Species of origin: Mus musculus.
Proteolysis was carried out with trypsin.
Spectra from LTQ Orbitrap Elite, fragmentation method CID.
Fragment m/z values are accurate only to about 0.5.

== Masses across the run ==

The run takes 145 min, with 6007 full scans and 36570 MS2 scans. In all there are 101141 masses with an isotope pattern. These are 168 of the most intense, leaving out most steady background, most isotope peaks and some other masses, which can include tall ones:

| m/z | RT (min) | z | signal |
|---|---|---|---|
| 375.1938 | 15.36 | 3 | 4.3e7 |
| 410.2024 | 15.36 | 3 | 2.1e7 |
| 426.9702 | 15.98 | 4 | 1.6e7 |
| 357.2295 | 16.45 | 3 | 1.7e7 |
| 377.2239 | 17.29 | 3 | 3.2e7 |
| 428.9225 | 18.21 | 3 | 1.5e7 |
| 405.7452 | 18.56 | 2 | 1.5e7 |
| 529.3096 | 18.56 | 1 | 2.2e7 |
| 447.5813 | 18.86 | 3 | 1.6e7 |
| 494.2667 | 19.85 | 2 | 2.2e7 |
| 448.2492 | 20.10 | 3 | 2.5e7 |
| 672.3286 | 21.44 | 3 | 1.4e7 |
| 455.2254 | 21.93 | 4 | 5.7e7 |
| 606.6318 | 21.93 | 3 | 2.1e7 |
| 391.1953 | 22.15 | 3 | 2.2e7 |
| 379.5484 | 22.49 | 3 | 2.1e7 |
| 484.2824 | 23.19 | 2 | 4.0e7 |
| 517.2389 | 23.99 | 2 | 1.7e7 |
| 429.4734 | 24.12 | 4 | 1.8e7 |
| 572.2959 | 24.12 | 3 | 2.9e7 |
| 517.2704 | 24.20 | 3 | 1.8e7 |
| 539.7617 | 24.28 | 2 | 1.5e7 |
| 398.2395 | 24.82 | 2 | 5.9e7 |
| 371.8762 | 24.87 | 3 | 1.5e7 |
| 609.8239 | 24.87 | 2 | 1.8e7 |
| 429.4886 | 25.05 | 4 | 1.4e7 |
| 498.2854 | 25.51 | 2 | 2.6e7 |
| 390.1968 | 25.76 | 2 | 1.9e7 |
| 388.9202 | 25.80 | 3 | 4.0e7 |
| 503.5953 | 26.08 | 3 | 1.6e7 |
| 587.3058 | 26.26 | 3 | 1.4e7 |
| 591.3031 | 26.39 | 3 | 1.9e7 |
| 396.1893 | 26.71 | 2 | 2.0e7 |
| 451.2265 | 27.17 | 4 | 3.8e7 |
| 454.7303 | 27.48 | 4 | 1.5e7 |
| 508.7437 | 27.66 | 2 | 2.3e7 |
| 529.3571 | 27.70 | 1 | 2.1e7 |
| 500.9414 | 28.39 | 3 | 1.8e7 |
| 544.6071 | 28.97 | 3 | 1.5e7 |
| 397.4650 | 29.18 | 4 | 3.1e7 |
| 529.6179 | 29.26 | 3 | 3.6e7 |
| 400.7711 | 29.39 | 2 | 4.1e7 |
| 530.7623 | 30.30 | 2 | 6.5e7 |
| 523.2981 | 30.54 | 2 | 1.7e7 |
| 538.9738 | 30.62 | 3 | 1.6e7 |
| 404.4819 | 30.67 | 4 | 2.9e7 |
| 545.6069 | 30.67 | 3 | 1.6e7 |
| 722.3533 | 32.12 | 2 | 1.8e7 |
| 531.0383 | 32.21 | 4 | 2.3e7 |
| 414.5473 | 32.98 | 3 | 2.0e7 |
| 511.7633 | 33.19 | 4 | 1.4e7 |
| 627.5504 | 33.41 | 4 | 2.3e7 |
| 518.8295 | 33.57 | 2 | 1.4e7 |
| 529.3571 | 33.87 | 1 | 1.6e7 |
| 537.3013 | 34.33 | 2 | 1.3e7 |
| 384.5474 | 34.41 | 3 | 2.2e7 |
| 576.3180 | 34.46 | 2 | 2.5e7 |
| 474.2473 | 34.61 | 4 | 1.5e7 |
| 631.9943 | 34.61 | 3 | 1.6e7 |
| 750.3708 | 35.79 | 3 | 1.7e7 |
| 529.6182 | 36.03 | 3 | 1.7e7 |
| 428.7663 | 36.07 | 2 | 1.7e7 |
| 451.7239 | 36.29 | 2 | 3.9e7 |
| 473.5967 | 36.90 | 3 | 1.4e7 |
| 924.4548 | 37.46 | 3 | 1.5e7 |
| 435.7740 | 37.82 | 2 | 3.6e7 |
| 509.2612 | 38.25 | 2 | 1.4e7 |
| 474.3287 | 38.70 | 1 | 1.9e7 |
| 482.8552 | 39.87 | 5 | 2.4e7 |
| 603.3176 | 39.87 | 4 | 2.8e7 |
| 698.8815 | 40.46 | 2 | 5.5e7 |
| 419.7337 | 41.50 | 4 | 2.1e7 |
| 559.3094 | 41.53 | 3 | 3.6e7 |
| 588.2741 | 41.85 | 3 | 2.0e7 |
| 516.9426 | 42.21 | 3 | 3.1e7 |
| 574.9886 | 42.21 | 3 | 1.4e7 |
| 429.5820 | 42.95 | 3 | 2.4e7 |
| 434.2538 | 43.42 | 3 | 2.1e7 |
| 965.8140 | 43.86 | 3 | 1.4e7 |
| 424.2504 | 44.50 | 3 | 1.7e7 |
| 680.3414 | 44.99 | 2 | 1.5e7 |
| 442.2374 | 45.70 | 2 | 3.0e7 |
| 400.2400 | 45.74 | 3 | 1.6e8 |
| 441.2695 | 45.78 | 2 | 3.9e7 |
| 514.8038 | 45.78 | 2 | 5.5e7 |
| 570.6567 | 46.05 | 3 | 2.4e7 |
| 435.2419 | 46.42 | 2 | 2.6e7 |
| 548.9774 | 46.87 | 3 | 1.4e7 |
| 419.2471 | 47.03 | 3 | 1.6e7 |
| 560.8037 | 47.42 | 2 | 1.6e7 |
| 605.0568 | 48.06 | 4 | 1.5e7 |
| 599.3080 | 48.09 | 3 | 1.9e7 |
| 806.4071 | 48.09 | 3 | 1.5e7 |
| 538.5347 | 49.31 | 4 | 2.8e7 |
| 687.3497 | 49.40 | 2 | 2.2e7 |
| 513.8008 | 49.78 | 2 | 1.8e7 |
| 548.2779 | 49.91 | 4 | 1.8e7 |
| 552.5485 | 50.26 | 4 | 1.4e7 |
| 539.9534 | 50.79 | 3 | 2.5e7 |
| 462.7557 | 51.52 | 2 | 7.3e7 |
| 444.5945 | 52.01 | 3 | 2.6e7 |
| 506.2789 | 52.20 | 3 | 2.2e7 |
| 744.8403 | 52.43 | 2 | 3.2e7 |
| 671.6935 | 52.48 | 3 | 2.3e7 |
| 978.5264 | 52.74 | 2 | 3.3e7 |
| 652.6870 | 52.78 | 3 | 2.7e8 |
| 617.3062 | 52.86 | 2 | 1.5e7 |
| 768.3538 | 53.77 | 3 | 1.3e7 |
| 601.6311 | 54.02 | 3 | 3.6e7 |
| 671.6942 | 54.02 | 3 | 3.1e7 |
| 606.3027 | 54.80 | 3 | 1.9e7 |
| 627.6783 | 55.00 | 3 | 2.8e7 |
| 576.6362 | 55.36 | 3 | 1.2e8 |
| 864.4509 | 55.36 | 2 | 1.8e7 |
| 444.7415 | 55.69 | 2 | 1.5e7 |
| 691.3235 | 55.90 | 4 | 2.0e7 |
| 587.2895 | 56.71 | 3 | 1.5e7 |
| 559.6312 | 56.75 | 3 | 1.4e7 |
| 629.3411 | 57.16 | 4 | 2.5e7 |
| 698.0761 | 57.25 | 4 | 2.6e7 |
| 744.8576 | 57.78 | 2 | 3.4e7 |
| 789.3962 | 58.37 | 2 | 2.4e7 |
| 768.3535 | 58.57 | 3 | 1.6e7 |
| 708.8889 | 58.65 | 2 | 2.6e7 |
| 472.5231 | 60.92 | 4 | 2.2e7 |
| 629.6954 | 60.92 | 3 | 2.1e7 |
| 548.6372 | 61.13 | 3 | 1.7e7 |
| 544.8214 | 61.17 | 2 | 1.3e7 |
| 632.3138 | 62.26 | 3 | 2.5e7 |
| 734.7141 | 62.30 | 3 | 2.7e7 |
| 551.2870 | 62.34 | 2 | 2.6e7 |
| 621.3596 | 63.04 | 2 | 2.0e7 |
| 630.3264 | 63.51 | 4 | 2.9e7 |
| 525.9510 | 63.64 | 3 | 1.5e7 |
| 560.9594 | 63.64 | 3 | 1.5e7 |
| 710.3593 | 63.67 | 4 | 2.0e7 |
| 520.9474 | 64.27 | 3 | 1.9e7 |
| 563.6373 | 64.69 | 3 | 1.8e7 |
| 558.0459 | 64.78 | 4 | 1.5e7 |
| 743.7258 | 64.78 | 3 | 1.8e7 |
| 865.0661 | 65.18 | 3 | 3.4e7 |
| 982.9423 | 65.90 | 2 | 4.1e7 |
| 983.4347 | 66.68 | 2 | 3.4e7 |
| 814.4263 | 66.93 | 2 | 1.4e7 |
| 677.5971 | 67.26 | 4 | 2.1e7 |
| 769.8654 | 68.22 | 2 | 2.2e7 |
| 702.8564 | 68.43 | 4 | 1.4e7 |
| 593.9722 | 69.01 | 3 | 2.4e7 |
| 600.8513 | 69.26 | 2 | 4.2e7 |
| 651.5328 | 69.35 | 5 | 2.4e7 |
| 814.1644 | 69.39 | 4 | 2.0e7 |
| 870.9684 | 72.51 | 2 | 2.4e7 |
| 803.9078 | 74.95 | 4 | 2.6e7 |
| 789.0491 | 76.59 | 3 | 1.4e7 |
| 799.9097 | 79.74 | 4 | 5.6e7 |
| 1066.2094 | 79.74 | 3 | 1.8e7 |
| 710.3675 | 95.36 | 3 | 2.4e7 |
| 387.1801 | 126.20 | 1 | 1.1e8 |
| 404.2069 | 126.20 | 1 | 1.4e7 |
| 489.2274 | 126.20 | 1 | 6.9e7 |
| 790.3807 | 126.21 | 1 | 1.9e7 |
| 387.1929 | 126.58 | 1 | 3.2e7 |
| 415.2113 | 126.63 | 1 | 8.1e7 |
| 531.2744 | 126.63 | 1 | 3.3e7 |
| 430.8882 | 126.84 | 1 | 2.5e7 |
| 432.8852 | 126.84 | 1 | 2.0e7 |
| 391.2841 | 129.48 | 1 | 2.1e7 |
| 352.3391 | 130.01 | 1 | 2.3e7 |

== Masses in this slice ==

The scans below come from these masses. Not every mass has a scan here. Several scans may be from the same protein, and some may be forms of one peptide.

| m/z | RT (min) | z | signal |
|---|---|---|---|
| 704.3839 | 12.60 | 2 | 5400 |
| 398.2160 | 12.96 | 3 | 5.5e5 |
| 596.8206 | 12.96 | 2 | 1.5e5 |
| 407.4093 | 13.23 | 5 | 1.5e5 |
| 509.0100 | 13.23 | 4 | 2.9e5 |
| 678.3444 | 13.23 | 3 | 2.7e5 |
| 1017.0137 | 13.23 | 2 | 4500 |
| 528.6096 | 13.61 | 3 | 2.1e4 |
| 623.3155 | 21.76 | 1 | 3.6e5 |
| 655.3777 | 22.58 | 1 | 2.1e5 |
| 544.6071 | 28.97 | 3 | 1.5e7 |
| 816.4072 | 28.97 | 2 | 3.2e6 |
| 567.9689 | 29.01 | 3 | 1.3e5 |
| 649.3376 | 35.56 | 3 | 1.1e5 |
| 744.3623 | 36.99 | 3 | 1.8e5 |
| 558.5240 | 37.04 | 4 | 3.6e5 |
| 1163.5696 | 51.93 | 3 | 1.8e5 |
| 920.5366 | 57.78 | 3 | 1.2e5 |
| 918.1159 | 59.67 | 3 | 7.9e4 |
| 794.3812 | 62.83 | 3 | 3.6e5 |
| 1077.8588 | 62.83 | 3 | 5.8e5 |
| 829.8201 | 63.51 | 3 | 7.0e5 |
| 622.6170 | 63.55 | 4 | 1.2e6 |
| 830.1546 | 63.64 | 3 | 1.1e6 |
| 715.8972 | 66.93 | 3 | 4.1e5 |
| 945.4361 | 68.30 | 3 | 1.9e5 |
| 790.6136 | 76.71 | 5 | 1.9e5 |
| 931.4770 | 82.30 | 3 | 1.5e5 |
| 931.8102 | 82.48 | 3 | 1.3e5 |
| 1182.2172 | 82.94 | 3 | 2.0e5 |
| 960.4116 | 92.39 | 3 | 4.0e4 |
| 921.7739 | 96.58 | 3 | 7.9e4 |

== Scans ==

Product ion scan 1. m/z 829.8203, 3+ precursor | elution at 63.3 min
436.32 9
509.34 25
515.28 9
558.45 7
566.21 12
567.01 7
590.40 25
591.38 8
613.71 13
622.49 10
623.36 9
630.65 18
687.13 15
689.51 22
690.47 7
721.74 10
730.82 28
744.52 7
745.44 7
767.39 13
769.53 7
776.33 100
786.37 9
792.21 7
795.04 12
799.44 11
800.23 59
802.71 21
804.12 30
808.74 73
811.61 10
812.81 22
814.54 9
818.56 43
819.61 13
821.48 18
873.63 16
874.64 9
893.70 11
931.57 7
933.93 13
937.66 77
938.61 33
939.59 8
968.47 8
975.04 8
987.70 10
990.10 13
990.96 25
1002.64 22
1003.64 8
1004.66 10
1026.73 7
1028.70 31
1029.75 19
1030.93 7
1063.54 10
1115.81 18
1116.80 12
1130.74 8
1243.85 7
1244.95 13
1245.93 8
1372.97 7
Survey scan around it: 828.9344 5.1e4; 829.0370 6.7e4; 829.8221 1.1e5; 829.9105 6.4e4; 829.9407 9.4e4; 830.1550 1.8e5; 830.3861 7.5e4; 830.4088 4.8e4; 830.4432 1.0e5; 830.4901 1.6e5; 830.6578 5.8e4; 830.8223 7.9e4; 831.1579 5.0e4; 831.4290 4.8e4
Call: RPIPISTTAPPIQSPLPVIPHQK (99%)
Assignments: {"a4": 436.32, "y4": 509.34, "y10^2+": 558.45, "y5 or y11^2+": 622.49, "b13^2+": 687.13, "b14^2+": 730.82, "y14^2+": 776.33, "y15-H2O^2+": 802.71, "y15^2+": 811.61, "y7": 818.56, "y7 iso1": 819.61, "y8": 931.57, "b18^2+": 933.93, "b9": 937.66, "b9 iso1": 938.61, "b19^2+": 990.10, "y9": 1028.70, "y9 iso1": 1029.75, "y10": 1115.81, "y10 iso1": 1116.80, "y11": 1243.85, "b12": 1244.95, "b12 iso1": 1245.93, "b13": 1372.97}

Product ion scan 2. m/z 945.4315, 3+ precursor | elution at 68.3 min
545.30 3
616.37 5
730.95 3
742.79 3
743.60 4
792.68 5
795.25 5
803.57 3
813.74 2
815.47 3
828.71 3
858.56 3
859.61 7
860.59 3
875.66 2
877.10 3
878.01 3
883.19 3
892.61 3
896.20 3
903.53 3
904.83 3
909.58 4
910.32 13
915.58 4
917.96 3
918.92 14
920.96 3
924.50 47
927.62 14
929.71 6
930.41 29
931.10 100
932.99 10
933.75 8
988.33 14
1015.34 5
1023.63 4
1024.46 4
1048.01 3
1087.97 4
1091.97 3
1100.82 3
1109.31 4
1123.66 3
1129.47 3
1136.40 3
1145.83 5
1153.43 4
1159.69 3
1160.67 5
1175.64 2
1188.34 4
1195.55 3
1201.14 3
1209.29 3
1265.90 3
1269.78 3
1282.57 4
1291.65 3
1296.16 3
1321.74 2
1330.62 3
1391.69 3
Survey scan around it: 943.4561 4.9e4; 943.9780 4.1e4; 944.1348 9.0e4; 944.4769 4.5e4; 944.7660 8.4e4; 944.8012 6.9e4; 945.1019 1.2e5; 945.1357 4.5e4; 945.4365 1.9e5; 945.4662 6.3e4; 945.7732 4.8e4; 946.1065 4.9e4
Call: unknown

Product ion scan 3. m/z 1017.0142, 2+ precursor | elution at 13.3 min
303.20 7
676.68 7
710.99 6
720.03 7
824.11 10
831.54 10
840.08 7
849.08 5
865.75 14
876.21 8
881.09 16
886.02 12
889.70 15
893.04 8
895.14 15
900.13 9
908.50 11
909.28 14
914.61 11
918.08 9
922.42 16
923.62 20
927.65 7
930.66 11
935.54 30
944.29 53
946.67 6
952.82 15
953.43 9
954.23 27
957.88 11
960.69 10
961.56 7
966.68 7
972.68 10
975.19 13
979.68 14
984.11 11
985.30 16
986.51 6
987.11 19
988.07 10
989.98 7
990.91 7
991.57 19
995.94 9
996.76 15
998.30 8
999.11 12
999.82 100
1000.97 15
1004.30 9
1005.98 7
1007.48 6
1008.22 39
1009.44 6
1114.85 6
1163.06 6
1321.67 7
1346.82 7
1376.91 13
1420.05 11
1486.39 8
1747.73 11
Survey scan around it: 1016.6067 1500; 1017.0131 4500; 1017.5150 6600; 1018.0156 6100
Call: ERPHHHAGNQTTALQHAK (90%)
Assignments: {"b15^2+": 840.08, "b7 or y16-H2O^2+": 865.75, "b8": 922.42, "b17^2+": 944.29, "y17^2+": 952.82, "y9-H2O": 979.68, "parent-H2O^2+": 1008.22, "y13": 1376.91}

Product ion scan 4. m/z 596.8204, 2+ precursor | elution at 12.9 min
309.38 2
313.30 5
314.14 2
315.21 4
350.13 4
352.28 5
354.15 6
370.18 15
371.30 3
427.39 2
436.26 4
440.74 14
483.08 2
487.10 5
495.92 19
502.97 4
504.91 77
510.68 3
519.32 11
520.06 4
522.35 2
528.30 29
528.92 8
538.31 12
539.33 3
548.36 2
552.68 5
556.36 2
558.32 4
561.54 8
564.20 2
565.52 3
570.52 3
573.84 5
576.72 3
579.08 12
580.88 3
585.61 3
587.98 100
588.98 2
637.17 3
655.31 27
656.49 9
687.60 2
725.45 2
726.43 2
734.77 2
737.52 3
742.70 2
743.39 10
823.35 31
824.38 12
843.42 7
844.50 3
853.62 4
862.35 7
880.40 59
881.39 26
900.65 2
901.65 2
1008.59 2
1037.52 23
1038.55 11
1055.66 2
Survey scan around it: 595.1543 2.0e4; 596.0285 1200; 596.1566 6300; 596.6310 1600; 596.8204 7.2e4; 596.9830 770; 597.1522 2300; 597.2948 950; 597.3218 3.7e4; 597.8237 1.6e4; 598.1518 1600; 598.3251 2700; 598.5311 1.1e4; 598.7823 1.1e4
Call: ALKGPAPAHGHH (99%)
Assignments: {"b3": 313.30, "y3": 350.13, "b4-H2O": 352.28, "b4": 370.18, "b4 iso1": 371.30, "y9^2+": 440.74, "y4": 487.10, "y10^2+": 504.91, "b11^2+": 519.32, "b6": 538.31, "b6 iso1": 539.33, "y5": 558.32, "y11^2+": 561.54, "parent-H2O^2+": 587.98, "y6": 655.31, "y6 iso1": 656.49, "y8": 823.35, "y8 iso1": 824.38, "b9": 843.42, "b9 iso1": 844.50, "y9-H2O": 862.35, "y9": 880.40, "y9 iso1": 881.39, "y10": 1008.59, "b11": 1037.52, "b11 iso1": 1038.55}

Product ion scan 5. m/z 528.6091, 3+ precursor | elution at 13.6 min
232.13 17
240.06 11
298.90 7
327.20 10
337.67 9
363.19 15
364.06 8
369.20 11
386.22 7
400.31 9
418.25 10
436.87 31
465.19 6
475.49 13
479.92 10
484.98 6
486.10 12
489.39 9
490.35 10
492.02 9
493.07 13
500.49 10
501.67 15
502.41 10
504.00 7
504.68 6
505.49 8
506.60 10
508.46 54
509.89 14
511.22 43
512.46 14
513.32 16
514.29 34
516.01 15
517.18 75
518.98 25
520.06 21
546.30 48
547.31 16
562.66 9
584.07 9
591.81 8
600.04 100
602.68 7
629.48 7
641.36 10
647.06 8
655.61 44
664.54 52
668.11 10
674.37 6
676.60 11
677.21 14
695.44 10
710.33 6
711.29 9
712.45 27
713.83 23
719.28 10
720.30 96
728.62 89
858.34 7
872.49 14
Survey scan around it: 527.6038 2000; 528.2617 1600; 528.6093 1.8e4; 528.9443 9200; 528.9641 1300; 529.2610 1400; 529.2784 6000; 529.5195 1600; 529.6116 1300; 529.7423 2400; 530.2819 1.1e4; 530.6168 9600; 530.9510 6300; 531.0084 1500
Call: KQEPSAAPTKGAGEGR (99%)
Assignments: {"y2": 232.13, "b3-NH3": 369.20, "b3": 386.22, "y4-H2O or y13^3+": 400.31, "y4": 418.25, "y9^2+": 436.87, "b4-H2O": 465.19, "y5": 489.39, "y6": 546.30, "y6 iso1": 547.31, "b12^2+": 584.07, "y13^2+": 600.04, "b6": 641.36, "y14^2+": 664.54, "y7": 674.37, "b14^2+": 677.21, "b7-NH3": 695.44, "b7": 712.45, "y15^2+": 728.62, "y9": 872.49}

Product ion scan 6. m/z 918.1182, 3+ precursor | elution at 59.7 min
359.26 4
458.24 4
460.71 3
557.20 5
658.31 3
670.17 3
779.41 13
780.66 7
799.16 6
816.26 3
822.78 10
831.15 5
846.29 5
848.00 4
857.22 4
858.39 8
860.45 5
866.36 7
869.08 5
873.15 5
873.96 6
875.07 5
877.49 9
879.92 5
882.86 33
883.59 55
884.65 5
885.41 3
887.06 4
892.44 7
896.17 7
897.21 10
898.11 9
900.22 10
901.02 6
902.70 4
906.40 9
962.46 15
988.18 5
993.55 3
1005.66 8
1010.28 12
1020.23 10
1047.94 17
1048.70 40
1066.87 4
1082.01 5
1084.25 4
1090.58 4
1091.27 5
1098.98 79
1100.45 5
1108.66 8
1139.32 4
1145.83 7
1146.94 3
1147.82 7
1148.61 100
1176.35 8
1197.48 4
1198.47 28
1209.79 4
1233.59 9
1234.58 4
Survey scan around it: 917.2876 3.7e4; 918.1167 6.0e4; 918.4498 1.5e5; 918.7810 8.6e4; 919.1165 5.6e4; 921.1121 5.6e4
Call: ASEAVVTGDYDAVHKSTEIPYDLGSK (99%)
Assignments: {"b4": 359.26, "b5": 458.24, "b6": 557.20, "b7": 658.31, "y7": 779.41, "y23^3+ or y15^2+": 822.78, "y8": 892.44, "y17^2+": 962.46, "b10": 993.55, "y19^2+": 1047.94, "y20^2+": 1098.98, "y11": 1209.79, "y23^2+": 1233.59}

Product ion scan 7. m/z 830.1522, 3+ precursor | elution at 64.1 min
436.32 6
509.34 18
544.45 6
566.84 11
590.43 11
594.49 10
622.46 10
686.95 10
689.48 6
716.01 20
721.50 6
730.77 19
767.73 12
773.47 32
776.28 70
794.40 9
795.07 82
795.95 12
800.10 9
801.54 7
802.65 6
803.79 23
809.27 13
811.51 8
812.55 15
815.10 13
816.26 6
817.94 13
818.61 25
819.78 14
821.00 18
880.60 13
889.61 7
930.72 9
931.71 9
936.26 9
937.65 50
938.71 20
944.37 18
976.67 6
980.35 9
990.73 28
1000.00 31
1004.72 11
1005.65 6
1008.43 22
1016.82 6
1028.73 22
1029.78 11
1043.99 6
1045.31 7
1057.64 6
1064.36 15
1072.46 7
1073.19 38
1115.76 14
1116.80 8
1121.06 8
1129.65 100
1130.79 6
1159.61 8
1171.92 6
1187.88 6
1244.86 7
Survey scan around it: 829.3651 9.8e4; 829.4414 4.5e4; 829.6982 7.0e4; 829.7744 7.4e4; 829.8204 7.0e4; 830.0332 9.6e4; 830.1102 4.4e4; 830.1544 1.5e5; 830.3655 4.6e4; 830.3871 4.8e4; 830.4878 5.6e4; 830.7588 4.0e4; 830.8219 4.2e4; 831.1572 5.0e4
Call: RPIPISTTAPPIQSPLPVIPHQK at M+1 (80%) or RPIPISTTAPPIQ[Deamidated]SPLPVIPHQK (10%)
Assignments, taking the likeliest candidate: {"y4": 509.34, "y5": 622.46, "b13^2+": 686.95, "y6": 721.50, "b14^2+": 730.77, "y14^2+": 776.28, "y7-NH3": 801.54, "y15^2+": 811.51, "y7": 818.61, "y7 iso1": 819.78, "b9": 937.65, "b9 iso1": 938.71, "y9": 1028.73, "y9 iso1": 1029.78, "y10": 1115.76, "y10 iso1": 1116.80, "b12": 1244.86}

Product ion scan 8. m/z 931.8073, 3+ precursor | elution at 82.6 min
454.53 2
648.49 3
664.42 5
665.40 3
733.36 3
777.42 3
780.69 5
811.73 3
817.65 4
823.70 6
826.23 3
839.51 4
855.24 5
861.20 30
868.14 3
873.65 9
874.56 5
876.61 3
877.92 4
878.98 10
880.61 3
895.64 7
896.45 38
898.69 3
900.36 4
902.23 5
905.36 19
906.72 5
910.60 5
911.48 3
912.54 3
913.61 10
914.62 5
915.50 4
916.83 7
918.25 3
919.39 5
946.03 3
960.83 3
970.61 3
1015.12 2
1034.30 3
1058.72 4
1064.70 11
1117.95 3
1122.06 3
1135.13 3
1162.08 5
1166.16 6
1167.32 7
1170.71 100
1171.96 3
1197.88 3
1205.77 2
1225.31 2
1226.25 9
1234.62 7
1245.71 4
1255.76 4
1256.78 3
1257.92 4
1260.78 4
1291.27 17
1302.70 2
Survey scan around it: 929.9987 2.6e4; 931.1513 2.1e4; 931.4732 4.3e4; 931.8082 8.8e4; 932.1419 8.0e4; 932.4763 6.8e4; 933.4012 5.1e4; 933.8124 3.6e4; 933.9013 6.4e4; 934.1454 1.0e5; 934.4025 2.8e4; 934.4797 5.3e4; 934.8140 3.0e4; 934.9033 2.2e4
Call: VILQPDVHPGN[Deamidated]C[Carbamidomethyl]WAFQGPQGFAVVR (95%)
Assignments: {"y23^3+ or y15-NH3^2+": 861.20, "y8": 873.65, "y8 iso1": 874.56, "y9-NH3": 913.61, "y9-NH3 iso1": 914.62, "y18^2+": 1015.12, "y10": 1058.72, "y19^2+ or b19-H2O^2+": 1064.70, "y20^2+": 1122.06, "y21^2+": 1170.71, "y11": 1205.77, "y22^2+": 1234.62, "b23^2+": 1260.78, "y23^2+": 1291.27}

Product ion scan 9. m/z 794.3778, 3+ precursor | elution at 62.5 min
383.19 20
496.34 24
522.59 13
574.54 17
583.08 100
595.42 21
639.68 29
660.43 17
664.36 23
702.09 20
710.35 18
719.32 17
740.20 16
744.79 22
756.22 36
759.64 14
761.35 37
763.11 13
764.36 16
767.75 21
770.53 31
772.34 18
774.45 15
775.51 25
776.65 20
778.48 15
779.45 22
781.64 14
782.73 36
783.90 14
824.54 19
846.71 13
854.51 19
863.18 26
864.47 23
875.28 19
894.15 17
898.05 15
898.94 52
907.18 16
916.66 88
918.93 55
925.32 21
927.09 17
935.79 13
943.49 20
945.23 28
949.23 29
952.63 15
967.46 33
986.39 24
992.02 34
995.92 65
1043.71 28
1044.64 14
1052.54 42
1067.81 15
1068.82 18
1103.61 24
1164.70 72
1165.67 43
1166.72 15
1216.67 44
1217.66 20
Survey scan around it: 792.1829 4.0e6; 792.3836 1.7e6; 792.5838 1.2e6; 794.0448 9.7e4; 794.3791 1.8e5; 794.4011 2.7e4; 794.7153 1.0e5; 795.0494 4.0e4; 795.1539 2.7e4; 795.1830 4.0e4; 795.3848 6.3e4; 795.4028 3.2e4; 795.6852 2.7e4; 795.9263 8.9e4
Call: NYLHQ[Deamidated]WTC[Carbamidomethyl]LPDQNDVIHAR (45%) or NYLHQWTC[Carbamidomethyl]LPDQ[Deamidated]NDVIHAR (20%) or NYLHQWTC[Carbamidomethyl]LPDQNDVIHAR at M+1 (5%) or NYLHQWTC[Carbamidomethyl]LPDQN[Deamidated]DVIHAR (5%)
Assignments, taking the likeliest candidate: {"y3": 383.19, "y4": 496.34, "y10^2+": 583.08, "y5": 595.42, "y11^2+": 639.68, "y6": 710.35, "y12^2+": 719.32, "b12^2+": 779.45, "y7": 824.54, "y14^2+": 863.18, "b14^2+": 894.15, "b15^2+": 943.49, "y8": 952.63, "y16^2+": 995.92, "y17^2+": 1052.54, "b17^2+": 1068.82, "y10": 1164.70, "y10 iso1": 1165.67}

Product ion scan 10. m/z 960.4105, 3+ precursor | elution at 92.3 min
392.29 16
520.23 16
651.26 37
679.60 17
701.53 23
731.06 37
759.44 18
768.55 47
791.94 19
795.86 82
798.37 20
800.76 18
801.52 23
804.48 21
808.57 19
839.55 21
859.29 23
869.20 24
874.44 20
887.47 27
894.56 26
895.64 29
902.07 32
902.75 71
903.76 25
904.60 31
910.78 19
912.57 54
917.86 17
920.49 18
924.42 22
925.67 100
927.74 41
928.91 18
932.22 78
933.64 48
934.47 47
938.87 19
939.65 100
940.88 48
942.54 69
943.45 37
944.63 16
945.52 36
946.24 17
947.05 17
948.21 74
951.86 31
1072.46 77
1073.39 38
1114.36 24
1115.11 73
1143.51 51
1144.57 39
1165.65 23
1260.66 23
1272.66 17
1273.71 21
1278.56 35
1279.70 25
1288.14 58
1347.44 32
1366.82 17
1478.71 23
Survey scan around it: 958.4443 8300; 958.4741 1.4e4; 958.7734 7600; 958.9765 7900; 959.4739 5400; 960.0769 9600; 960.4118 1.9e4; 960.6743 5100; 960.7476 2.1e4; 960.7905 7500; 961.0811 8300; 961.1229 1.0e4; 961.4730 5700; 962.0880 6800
Call: GTGGDSGPEEDYLSLGAEAC[Carbamidomethyl]NFMQSSAK at M+1 (90%)
Assignments: {"y4": 392.29, "y5": 520.23, "y6": 651.26, "b15-H2O^2+": 731.06, "b16-H2O^2+": 759.44, "b16^2+": 768.55, "y15-H2O^2+": 791.94, "y7": 798.37, "y15^2+": 800.76, "b18-H2O^2+ or a10": 859.29, "b10": 887.47, "y8": 912.57, "y17^2+": 938.87, "y9": 1072.46, "y9 iso1": 1073.39, "b22^2+": 1114.36, "y10": 1143.51, "y10 iso1": 1144.57, "y11": 1272.66, "b13": 1278.56, "b13 iso1": 1279.70, "b27^2+": 1366.82, "b15": 1478.71}

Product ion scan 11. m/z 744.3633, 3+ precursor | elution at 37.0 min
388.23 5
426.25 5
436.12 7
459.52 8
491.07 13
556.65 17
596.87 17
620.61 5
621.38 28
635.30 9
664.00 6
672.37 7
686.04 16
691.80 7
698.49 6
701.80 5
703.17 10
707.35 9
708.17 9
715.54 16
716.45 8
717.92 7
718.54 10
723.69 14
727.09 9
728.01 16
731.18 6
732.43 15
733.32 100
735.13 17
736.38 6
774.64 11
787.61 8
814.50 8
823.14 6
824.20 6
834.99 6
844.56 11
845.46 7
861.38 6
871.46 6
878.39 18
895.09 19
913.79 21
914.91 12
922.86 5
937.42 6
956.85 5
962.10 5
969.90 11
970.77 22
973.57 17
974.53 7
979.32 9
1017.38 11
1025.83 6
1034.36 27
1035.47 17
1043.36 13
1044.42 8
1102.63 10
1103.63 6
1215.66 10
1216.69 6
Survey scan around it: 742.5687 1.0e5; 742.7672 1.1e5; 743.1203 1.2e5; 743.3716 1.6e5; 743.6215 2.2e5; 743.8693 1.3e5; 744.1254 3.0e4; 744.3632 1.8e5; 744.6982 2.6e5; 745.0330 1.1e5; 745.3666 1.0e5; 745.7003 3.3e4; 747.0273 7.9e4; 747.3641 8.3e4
Call: QAEDRC[Carbamidomethyl]KQLEEEQQALQK (99%)
Assignments: {"y3": 388.23, "b4-H2O": 426.25, "y4": 459.52, "y14^3+": 596.87, "y15^3+": 635.30, "y6-NH3": 698.49, "y6": 715.54, "y6 iso1": 716.45, "a6": 732.43, "y12^2+": 736.38, "b13^2+": 823.14, "y7": 844.56, "y7 iso1": 845.46, "b7-NH3": 871.46, "y8": 973.57, "y8 iso1": 974.53, "b16^2+": 979.32, "b17^2+ or y17-H2O^2+": 1043.36, "y9": 1102.63, "y9 iso1": 1103.63, "y10": 1215.66, "y10 iso1": 1216.69}

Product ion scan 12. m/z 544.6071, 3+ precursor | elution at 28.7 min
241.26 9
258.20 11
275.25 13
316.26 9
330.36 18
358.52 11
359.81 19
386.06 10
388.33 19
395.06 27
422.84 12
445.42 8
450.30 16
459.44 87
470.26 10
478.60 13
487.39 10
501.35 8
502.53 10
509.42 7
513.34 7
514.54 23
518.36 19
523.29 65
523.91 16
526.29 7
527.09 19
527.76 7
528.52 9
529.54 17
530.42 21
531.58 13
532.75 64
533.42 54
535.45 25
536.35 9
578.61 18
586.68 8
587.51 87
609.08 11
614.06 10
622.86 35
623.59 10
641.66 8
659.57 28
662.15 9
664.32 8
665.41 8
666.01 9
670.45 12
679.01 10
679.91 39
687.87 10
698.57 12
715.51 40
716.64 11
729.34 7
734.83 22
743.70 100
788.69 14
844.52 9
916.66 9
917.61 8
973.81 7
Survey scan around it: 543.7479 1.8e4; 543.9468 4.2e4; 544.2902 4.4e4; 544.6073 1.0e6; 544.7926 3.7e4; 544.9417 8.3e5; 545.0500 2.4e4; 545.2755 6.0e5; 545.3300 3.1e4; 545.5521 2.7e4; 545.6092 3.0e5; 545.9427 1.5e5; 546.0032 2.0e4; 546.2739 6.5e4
Against scan 11, this peptide measures about 599.27 Da lighter. The peaks in common include scan 11's y3, y4, y6, y7 and y8. Shifted by that mass, divided by the ion's charge: scan 11's b13^2+ to 523.29 (b8^2+ here).
Call: C[Carbamidomethyl]KQLEEEQQALQK (99%)
Assignments: {"y2": 275.25, "b5^2+": 330.36, "y6^2+": 358.52, "y3": 388.33, "b6^2+": 395.06, "y7^2+": 422.84, "y4": 459.44, "y8^2+": 487.39, "b4-NH3": 513.34, "b8-H2O^2+": 514.54, "b8^2+": 523.29, "b4": 530.42, "y5": 587.51, "b10-H2O^2+": 614.06, "b10^2+": 622.86, "b5": 659.57, "b11-H2O^2+": 670.45, "y6": 715.51, "y6 iso1": 716.64, "b12^2+": 743.70, "y7": 844.52, "y8": 973.81}

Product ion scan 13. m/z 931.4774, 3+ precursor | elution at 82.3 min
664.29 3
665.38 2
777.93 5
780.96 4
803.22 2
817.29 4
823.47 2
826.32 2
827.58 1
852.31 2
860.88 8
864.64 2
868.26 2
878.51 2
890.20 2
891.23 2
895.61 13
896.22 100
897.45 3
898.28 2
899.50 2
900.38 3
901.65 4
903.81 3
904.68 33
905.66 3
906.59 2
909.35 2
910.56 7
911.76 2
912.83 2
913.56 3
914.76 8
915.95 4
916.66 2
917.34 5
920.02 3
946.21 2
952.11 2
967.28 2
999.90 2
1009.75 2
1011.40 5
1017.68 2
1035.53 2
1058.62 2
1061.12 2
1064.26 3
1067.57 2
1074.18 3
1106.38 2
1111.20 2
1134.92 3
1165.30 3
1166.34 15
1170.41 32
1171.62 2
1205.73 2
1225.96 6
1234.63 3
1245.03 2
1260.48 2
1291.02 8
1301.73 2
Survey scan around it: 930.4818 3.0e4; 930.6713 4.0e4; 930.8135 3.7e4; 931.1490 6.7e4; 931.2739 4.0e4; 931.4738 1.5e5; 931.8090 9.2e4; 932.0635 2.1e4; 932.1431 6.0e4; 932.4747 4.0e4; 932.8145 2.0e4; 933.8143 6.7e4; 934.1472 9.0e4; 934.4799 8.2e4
Call: VILQPDVHPGNC[Carbamidomethyl]WAFQGPQGFAVVR (85%)
Assignments: {"y17^2+": 946.21, "b21-H2O^2+": 1166.34, "y21^2+": 1170.41}

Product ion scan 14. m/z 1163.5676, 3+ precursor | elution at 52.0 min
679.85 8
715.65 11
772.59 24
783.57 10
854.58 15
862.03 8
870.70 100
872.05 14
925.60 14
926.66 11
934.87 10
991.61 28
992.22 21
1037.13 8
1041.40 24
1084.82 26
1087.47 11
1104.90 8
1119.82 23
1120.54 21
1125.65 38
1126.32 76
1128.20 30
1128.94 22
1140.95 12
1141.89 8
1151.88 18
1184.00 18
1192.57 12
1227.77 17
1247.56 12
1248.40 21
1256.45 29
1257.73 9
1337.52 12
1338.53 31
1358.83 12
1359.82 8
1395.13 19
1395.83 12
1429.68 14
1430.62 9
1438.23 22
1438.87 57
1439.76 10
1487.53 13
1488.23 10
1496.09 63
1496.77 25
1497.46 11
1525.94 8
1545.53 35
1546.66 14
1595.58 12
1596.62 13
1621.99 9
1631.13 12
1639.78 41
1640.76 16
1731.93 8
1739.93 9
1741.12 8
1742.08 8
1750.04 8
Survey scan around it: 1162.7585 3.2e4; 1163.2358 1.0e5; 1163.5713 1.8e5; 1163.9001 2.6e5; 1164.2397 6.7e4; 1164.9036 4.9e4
Call: IPSTVDSNYQQSSVN[Deamidated]QPVNAMSSQAANARPTPK (35%) or IPSTVDSNYQQSSVNQ[Deamidated]PVNAMSSQAANARPTPK (20%) or IPSTVDSNYQQ[Deamidated]SSVNQPVNAMSSQAANARPTPK (15%) or IPSTVDSNYQQSSVNQPVN[Deamidated]AMSSQAANARPTPK (10%)
Assignments, taking the likeliest candidate: {"y13^2+": 679.85, "y14^2+": 715.65, "y15^2+": 772.59, "y7": 783.57, "y8": 854.58, "y17^2+": 870.70, "y9": 925.60, "y18^2+": 934.87, "y19^2+": 992.22, "y20^2+": 1041.40, "b10-H2O": 1087.47, "y32^3+": 1126.32, "y22^2+": 1128.20, "y23^2+": 1192.57, "y12": 1227.77, "y25^2+": 1338.53, "y13": 1358.83, "y13 iso1": 1359.82, "y26^2+": 1395.13, "y14": 1429.68, "y14 iso1": 1430.62, "y27^2+": 1438.87, "y28^2+": 1496.09, "y15-H2O": 1525.94, "y29^2+": 1545.53, "y30^2+": 1596.62, "y31^2+": 1639.78, "y17": 1739.93, "y17 iso1": 1741.12, "b16": 1750.04}

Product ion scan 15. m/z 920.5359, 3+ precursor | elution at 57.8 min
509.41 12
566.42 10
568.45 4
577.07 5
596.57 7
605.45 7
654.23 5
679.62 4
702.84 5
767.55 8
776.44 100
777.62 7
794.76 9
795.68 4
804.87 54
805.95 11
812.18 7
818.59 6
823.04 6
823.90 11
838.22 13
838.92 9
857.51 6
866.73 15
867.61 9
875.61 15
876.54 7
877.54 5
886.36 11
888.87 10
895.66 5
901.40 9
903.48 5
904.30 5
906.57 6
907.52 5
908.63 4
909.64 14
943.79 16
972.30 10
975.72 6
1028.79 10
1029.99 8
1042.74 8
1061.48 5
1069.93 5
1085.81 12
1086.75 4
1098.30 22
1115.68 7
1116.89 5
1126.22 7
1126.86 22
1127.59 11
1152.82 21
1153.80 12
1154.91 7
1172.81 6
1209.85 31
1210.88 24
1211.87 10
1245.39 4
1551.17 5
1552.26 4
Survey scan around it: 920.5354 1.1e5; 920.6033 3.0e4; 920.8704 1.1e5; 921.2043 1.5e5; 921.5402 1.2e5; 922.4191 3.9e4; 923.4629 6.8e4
Call: SK[Carbamidomethyl]RPIPISTTAPPIQSPLPVIPHQK (20%) or [Carbamidomethyl]-SKRPIPISTTAPPIQSPLPVIPHQK (5%)
Assignments, taking the likeliest candidate: {"y4": 509.41, "b12^2+": 654.23, "y14^2+": 776.44, "y7": 818.59, "b15^2+": 823.04, "b16^2+": 866.73, "y9": 1028.79, "y9 iso1": 1029.99, "b20^2+": 1069.93, "y10": 1115.68, "b21^2+": 1126.22, "b11": 1209.85, "b11 iso1": 1210.88, "y14": 1551.17, "y14 iso1": 1552.26}

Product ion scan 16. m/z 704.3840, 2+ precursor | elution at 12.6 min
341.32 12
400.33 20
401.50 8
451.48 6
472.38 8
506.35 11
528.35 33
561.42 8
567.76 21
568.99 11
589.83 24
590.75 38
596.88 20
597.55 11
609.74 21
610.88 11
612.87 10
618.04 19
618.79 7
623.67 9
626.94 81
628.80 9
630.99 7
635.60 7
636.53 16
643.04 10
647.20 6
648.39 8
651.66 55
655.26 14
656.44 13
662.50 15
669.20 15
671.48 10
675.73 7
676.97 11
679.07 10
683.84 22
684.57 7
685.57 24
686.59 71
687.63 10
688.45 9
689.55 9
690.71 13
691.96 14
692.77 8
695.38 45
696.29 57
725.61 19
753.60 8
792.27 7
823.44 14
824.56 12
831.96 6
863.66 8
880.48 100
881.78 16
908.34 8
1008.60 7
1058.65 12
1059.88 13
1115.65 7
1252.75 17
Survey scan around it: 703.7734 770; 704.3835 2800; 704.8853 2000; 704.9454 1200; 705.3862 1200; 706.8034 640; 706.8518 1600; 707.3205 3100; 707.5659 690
Compared with scan 4, the neutral mass is about 215.13 Da heavier. The peaks in common include that scan's y6, y8, y9, y10 and y11^2+. Shifted by that mass, divided by the ion's charge: that scan's b3 to 528.35 (b5 here), b6 to 753.60 (b8 here), b9 to 1058.65 (b11 here), b11 to 1252.75 (b13 here), b11^2+ to 626.94 (b13^2+ here).
Call: SKALKGPAPAHGHH (99%)
Assignments: {"b4": 400.33, "b4 iso1": 401.50, "b5": 528.35, "y11^2+": 561.42, "y12^2+": 596.88, "b13^2+": 626.94, "y6": 655.26, "parent-H2O^2+": 695.38, "parent-NH3^2+": 696.29, "b8": 753.60, "y8": 823.44, "y9": 880.48, "y10": 1008.60, "b11": 1058.65, "b12": 1115.65, "b13": 1252.75}

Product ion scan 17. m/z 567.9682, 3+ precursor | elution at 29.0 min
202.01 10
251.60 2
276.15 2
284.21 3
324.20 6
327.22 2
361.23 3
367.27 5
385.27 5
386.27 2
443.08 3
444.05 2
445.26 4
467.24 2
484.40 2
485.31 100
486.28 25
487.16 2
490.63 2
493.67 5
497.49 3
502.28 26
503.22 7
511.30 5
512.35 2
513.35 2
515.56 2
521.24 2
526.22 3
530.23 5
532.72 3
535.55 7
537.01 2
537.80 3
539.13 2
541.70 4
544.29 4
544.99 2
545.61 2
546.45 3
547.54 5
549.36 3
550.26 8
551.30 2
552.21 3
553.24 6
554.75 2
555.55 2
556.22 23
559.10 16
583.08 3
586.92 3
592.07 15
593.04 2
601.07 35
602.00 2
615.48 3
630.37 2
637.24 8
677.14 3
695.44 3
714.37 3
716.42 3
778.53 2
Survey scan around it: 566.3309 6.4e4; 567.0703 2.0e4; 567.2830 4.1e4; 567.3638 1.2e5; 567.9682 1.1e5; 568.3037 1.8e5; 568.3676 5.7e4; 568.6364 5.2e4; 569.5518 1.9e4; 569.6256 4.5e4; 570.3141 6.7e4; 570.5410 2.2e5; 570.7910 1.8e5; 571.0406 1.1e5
Call: KHLAQGSYTTLPETR (90%)
Assignments: {"y2": 276.15, "y4": 502.28, "y4 iso1": 503.22, "b11-H2O^2+": 592.07, "b11^2+": 601.07, "y5": 615.48, "y6": 716.42}

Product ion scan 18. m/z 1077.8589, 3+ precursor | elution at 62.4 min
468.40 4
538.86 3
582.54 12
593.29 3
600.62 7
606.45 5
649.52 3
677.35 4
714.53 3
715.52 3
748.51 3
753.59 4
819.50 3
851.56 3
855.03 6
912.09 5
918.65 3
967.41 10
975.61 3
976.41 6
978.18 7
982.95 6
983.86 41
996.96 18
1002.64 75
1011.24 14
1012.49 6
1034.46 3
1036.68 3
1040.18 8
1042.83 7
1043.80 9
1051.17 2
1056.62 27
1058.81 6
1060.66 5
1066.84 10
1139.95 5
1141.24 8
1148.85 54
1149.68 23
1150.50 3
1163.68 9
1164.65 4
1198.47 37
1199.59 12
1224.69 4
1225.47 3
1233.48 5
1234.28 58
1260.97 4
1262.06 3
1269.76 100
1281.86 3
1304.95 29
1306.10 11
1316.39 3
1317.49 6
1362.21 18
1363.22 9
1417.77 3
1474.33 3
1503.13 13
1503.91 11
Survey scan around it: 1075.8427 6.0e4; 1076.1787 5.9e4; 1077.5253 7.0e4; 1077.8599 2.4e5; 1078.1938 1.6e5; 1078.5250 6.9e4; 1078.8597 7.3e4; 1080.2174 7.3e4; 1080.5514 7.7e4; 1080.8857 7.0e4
Call: LLGPQNAAAVFQAQNSDVQDSPQ[Deamidated]HNPEQAR (25%) or LLGPQNAAAVFQAQNSDVQ[Deamidated]DSPQHNPEQAR (25%) or LLGPQNAAAVFQAQNSDVQDSPQHN[Deamidated]PEQAR (15%) or LLGPQNAAAVFQAQN[Deamidated]SDVQDSPQHNPEQAR (10%)
Assignments, taking the likeliest candidate: {"b7-NH3": 677.35, "y6": 714.53, "b9-NH3": 819.50, "y7": 851.56, "y16^2+": 912.09, "y17-NH3^2+ or y17-H2O^2+": 967.41, "y27^3+": 983.86, "y28^3+ or y18-H2O^2+": 1002.64, "y18^2+": 1011.24, "y19-H2O^2+ or y19-NH3^2+": 1066.84, "y20^2+": 1148.85, "y21^2+": 1198.47, "y22^2+": 1234.28, "y23^2+": 1269.76, "b13": 1281.86, "y24^2+": 1304.95, "y25^2+": 1362.21, "y28^2+": 1503.13}

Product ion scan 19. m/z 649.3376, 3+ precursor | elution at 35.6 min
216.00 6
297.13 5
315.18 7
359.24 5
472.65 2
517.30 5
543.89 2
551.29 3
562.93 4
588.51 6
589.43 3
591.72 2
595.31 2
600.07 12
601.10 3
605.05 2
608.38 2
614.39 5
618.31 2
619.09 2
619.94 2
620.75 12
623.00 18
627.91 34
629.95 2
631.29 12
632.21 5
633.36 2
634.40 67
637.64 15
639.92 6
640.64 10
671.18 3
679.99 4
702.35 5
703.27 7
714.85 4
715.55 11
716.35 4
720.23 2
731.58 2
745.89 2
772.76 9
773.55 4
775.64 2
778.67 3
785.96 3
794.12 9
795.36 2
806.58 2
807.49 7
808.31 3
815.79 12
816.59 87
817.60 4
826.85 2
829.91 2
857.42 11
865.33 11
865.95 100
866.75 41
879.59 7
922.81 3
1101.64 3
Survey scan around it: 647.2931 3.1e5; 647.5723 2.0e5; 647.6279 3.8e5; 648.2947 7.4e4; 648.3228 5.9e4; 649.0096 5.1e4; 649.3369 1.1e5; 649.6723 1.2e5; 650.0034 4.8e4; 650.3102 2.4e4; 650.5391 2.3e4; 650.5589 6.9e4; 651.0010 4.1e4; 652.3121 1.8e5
Call: SKVSDLTQ[Deamidated]AANKNNDALR (80%) or SKVSDLTQAAN[Deamidated]KNNDALR (10%) or SKVSDLTQAANKN[Deamidated]NDALR (5%)
Assignments, taking the likeliest candidate: {"b2": 216.00, "b3-H2O": 297.13, "b3": 315.18, "y3": 359.24, "b5": 517.30, "y10^2+": 543.89, "y11^2+": 608.38, "y17^3+": 620.75, "b12^2+": 623.00, "b13^2+": 679.99, "y6": 702.35, "y13^2+": 715.55, "y14^2+": 772.76, "b15^2+": 794.12, "y15^2+": 816.59, "y16-NH3^2+ or y16-H2O^2+": 857.42, "y16^2+": 865.95}

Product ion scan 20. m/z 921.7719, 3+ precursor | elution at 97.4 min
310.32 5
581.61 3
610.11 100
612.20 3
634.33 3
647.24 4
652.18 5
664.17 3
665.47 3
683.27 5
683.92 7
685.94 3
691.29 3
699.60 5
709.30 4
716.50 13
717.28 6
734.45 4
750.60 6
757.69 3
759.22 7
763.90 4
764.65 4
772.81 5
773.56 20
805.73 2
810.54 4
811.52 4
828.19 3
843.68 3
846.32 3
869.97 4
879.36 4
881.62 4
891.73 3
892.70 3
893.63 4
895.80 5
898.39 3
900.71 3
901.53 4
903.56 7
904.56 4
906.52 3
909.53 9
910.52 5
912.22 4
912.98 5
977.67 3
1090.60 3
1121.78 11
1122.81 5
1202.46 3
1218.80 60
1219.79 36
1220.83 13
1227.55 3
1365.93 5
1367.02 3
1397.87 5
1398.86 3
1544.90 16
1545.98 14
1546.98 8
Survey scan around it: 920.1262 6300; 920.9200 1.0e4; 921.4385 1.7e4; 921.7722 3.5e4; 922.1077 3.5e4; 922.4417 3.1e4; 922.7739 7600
Call: FSKEEIDQMFAAFPPDVTGNLDYK at M+1 (85%)
Assignments: {"y2": 310.32, "y11^2+": 610.11, "b11^2+": 664.17, "b12^2+": 699.60, "b6-H2O": 716.50, "b6": 734.45, "y7": 810.54, "y15^2+": 828.19, "y8-H2O": 891.73, "y16^2+": 893.63, "y8": 909.53, "y8 iso1": 910.52, "b8": 977.67, "b9-H2O": 1090.60, "y10": 1121.78, "y10 iso1": 1122.81, "y11": 1218.80, "y11 iso1": 1219.79, "y12": 1365.93, "y12 iso1": 1367.02, "b12": 1397.87, "b12 iso1": 1398.86, "b13": 1544.90, "b13 iso1": 1545.98}

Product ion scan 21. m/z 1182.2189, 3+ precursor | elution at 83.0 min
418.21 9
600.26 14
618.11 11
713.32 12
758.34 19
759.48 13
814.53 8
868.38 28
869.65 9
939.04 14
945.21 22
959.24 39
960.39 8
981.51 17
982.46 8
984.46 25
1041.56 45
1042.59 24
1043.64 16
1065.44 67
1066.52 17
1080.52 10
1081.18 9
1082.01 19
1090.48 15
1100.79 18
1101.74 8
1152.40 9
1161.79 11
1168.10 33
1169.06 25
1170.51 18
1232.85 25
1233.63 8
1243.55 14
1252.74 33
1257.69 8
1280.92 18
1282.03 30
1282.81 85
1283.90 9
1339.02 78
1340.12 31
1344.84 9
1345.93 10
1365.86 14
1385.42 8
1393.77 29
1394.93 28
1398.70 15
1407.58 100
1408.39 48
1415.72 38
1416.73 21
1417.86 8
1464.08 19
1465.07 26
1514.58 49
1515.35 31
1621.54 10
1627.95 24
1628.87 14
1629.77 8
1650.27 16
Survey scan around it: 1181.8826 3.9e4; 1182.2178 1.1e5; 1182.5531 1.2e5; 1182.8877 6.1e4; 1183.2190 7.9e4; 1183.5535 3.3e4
Call: [Carbamyl]-MEDVTLHIVERPYSGFPDASSEGPEPTQGEAR (60%)
Assignments: {"y7": 758.34, "y16^2+": 814.53, "y9": 984.46, "y10": 1041.56, "y10 iso1": 1042.59, "b18^2+": 1065.44, "y21^2+": 1090.48, "b30^3+ or b19^2+": 1100.79, "y22^2+": 1168.10, "y11": 1170.51, "y23^2+": 1232.85, "b22^2+": 1252.74, "y12": 1257.69, "y24^2+": 1282.03, "y25^2+": 1339.02, "y13": 1344.84, "b25-H2O^2+": 1385.42, "y26^2+": 1407.58, "y14": 1415.72, "y14 iso1": 1416.73, "y27^2+": 1464.08, "y28^2+": 1514.58, "y30^2+": 1621.54, "y16": 1627.95, "y16 iso1": 1628.87, "b30^2+": 1650.27}

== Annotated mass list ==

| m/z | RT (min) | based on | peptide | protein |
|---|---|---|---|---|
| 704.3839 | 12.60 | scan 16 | SKALKGPAPAHGHH | Atp5mj |
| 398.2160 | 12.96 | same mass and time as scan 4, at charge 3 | ALKGPAPAHGHH | Atp5mj |
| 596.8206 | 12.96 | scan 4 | ALKGPAPAHGHH | Atp5mj |
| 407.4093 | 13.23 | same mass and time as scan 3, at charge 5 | ERPHHHAGNQTTALQHAK | Neb |
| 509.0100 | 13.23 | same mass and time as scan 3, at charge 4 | ERPHHHAGNQTTALQHAK | Neb |
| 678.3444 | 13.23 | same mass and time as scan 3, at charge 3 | ERPHHHAGNQTTALQHAK | Neb |
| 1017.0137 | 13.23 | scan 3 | ERPHHHAGNQTTALQHAK | Neb |
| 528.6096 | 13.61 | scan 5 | KQEPSAAPTKGAGEGR | Ppp1r12b |
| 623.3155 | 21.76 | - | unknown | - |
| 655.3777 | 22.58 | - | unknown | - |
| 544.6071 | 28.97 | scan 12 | C[Carbamidomethyl]KQLEEEQQALQK | Tpm2 |
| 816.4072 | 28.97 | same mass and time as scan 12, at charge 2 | C[Carbamidomethyl]KQLEEEQQALQK | Tpm2 |
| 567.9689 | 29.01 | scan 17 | KHLAQGSYTTLPETR | Neb |
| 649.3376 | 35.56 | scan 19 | SKVSDLTQ[Deamidated]AANKNNDALR (site uncertain) | Des |
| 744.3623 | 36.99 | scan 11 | QAEDRC[Carbamidomethyl]KQLEEEQQALQK | Tpm2 |
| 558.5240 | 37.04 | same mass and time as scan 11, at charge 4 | QAEDRC[Carbamidomethyl]KQLEEEQQALQK | Tpm2 |
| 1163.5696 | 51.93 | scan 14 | IPSTVDSNYQQSSVN[Deamidated]QPVNAMSSQAANARPTPK (site uncertain) | Myot |
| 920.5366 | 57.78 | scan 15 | SK[Carbamidomethyl]RPIPISTTAPPIQSPLPVIPHQK (only a guess) | Ldb3, if the peptide is right |
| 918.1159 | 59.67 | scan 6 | ASEAVVTGDYDAVHKSTEIPYDLGSK | Myom3 |
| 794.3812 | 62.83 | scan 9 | NYLHQ[Deamidated]WTC[Carbamidomethyl]LPDQNDVIHAR (only a guess) | Neb, if the peptide is right |
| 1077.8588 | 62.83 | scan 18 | LLGPQNAAAVFQAQNSDVQDSPQ[Deamidated]HNPEQAR (only a guess) | Myot, if the peptide is right |
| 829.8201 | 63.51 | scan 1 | RPIPISTTAPPIQSPLPVIPHQK | Ldb3 |
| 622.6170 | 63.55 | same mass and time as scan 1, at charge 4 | RPIPISTTAPPIQSPLPVIPHQK | Ldb3 |
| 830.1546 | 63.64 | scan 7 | RPIPISTTAPPIQSPLPVIPHQK at M+1 (modification uncertain) | Ldb3 |
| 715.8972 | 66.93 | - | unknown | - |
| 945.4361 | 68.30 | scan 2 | unknown | - |
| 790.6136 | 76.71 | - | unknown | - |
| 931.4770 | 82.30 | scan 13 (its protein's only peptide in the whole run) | VILQPDVHPGNC[Carbamidomethyl]WAFQGPQGFAVVR | Sun2 (rests on one peptide) |
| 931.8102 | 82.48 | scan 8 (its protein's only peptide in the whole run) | VILQPDVHPGN[Deamidated]C[Carbamidomethyl]WAFQGPQGFAVVR | Sun2 (rests on one peptide) |
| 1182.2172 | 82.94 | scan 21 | [Carbamyl]-MEDVTLHIVERPYSGFPDASSEGPEPTQGEAR (uncertain) | Cavin1, if the peptide is right |
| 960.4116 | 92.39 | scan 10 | GTGGDSGPEEDYLSLGAEAC[Carbamidomethyl]NFMQSSAK at M+1 | Synpo2 |
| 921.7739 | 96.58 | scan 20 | FSKEEIDQMFAAFPPDVTGNLDYK at M+1 | Myl2 |

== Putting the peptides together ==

- Scans 3 and 17: 2 peptides of Nebulin (Neb, A0A571BF46). These scans cover residues 5927-5944 and 6382-6396 of its 7488 residues. Scan 9 may belong here too.
- Scans 4 and 16: 2 peptides of ATP synthase F(0) complex subunit j, mitochondrial (Atp5mj, P56379). These scans cover residues 45-58 of its 58 residues.
- Scans 11 and 12: 2 peptides of Tropomyosin beta chain (Tpm2, P58774). These scans cover residues 31-48 of its 284 residues.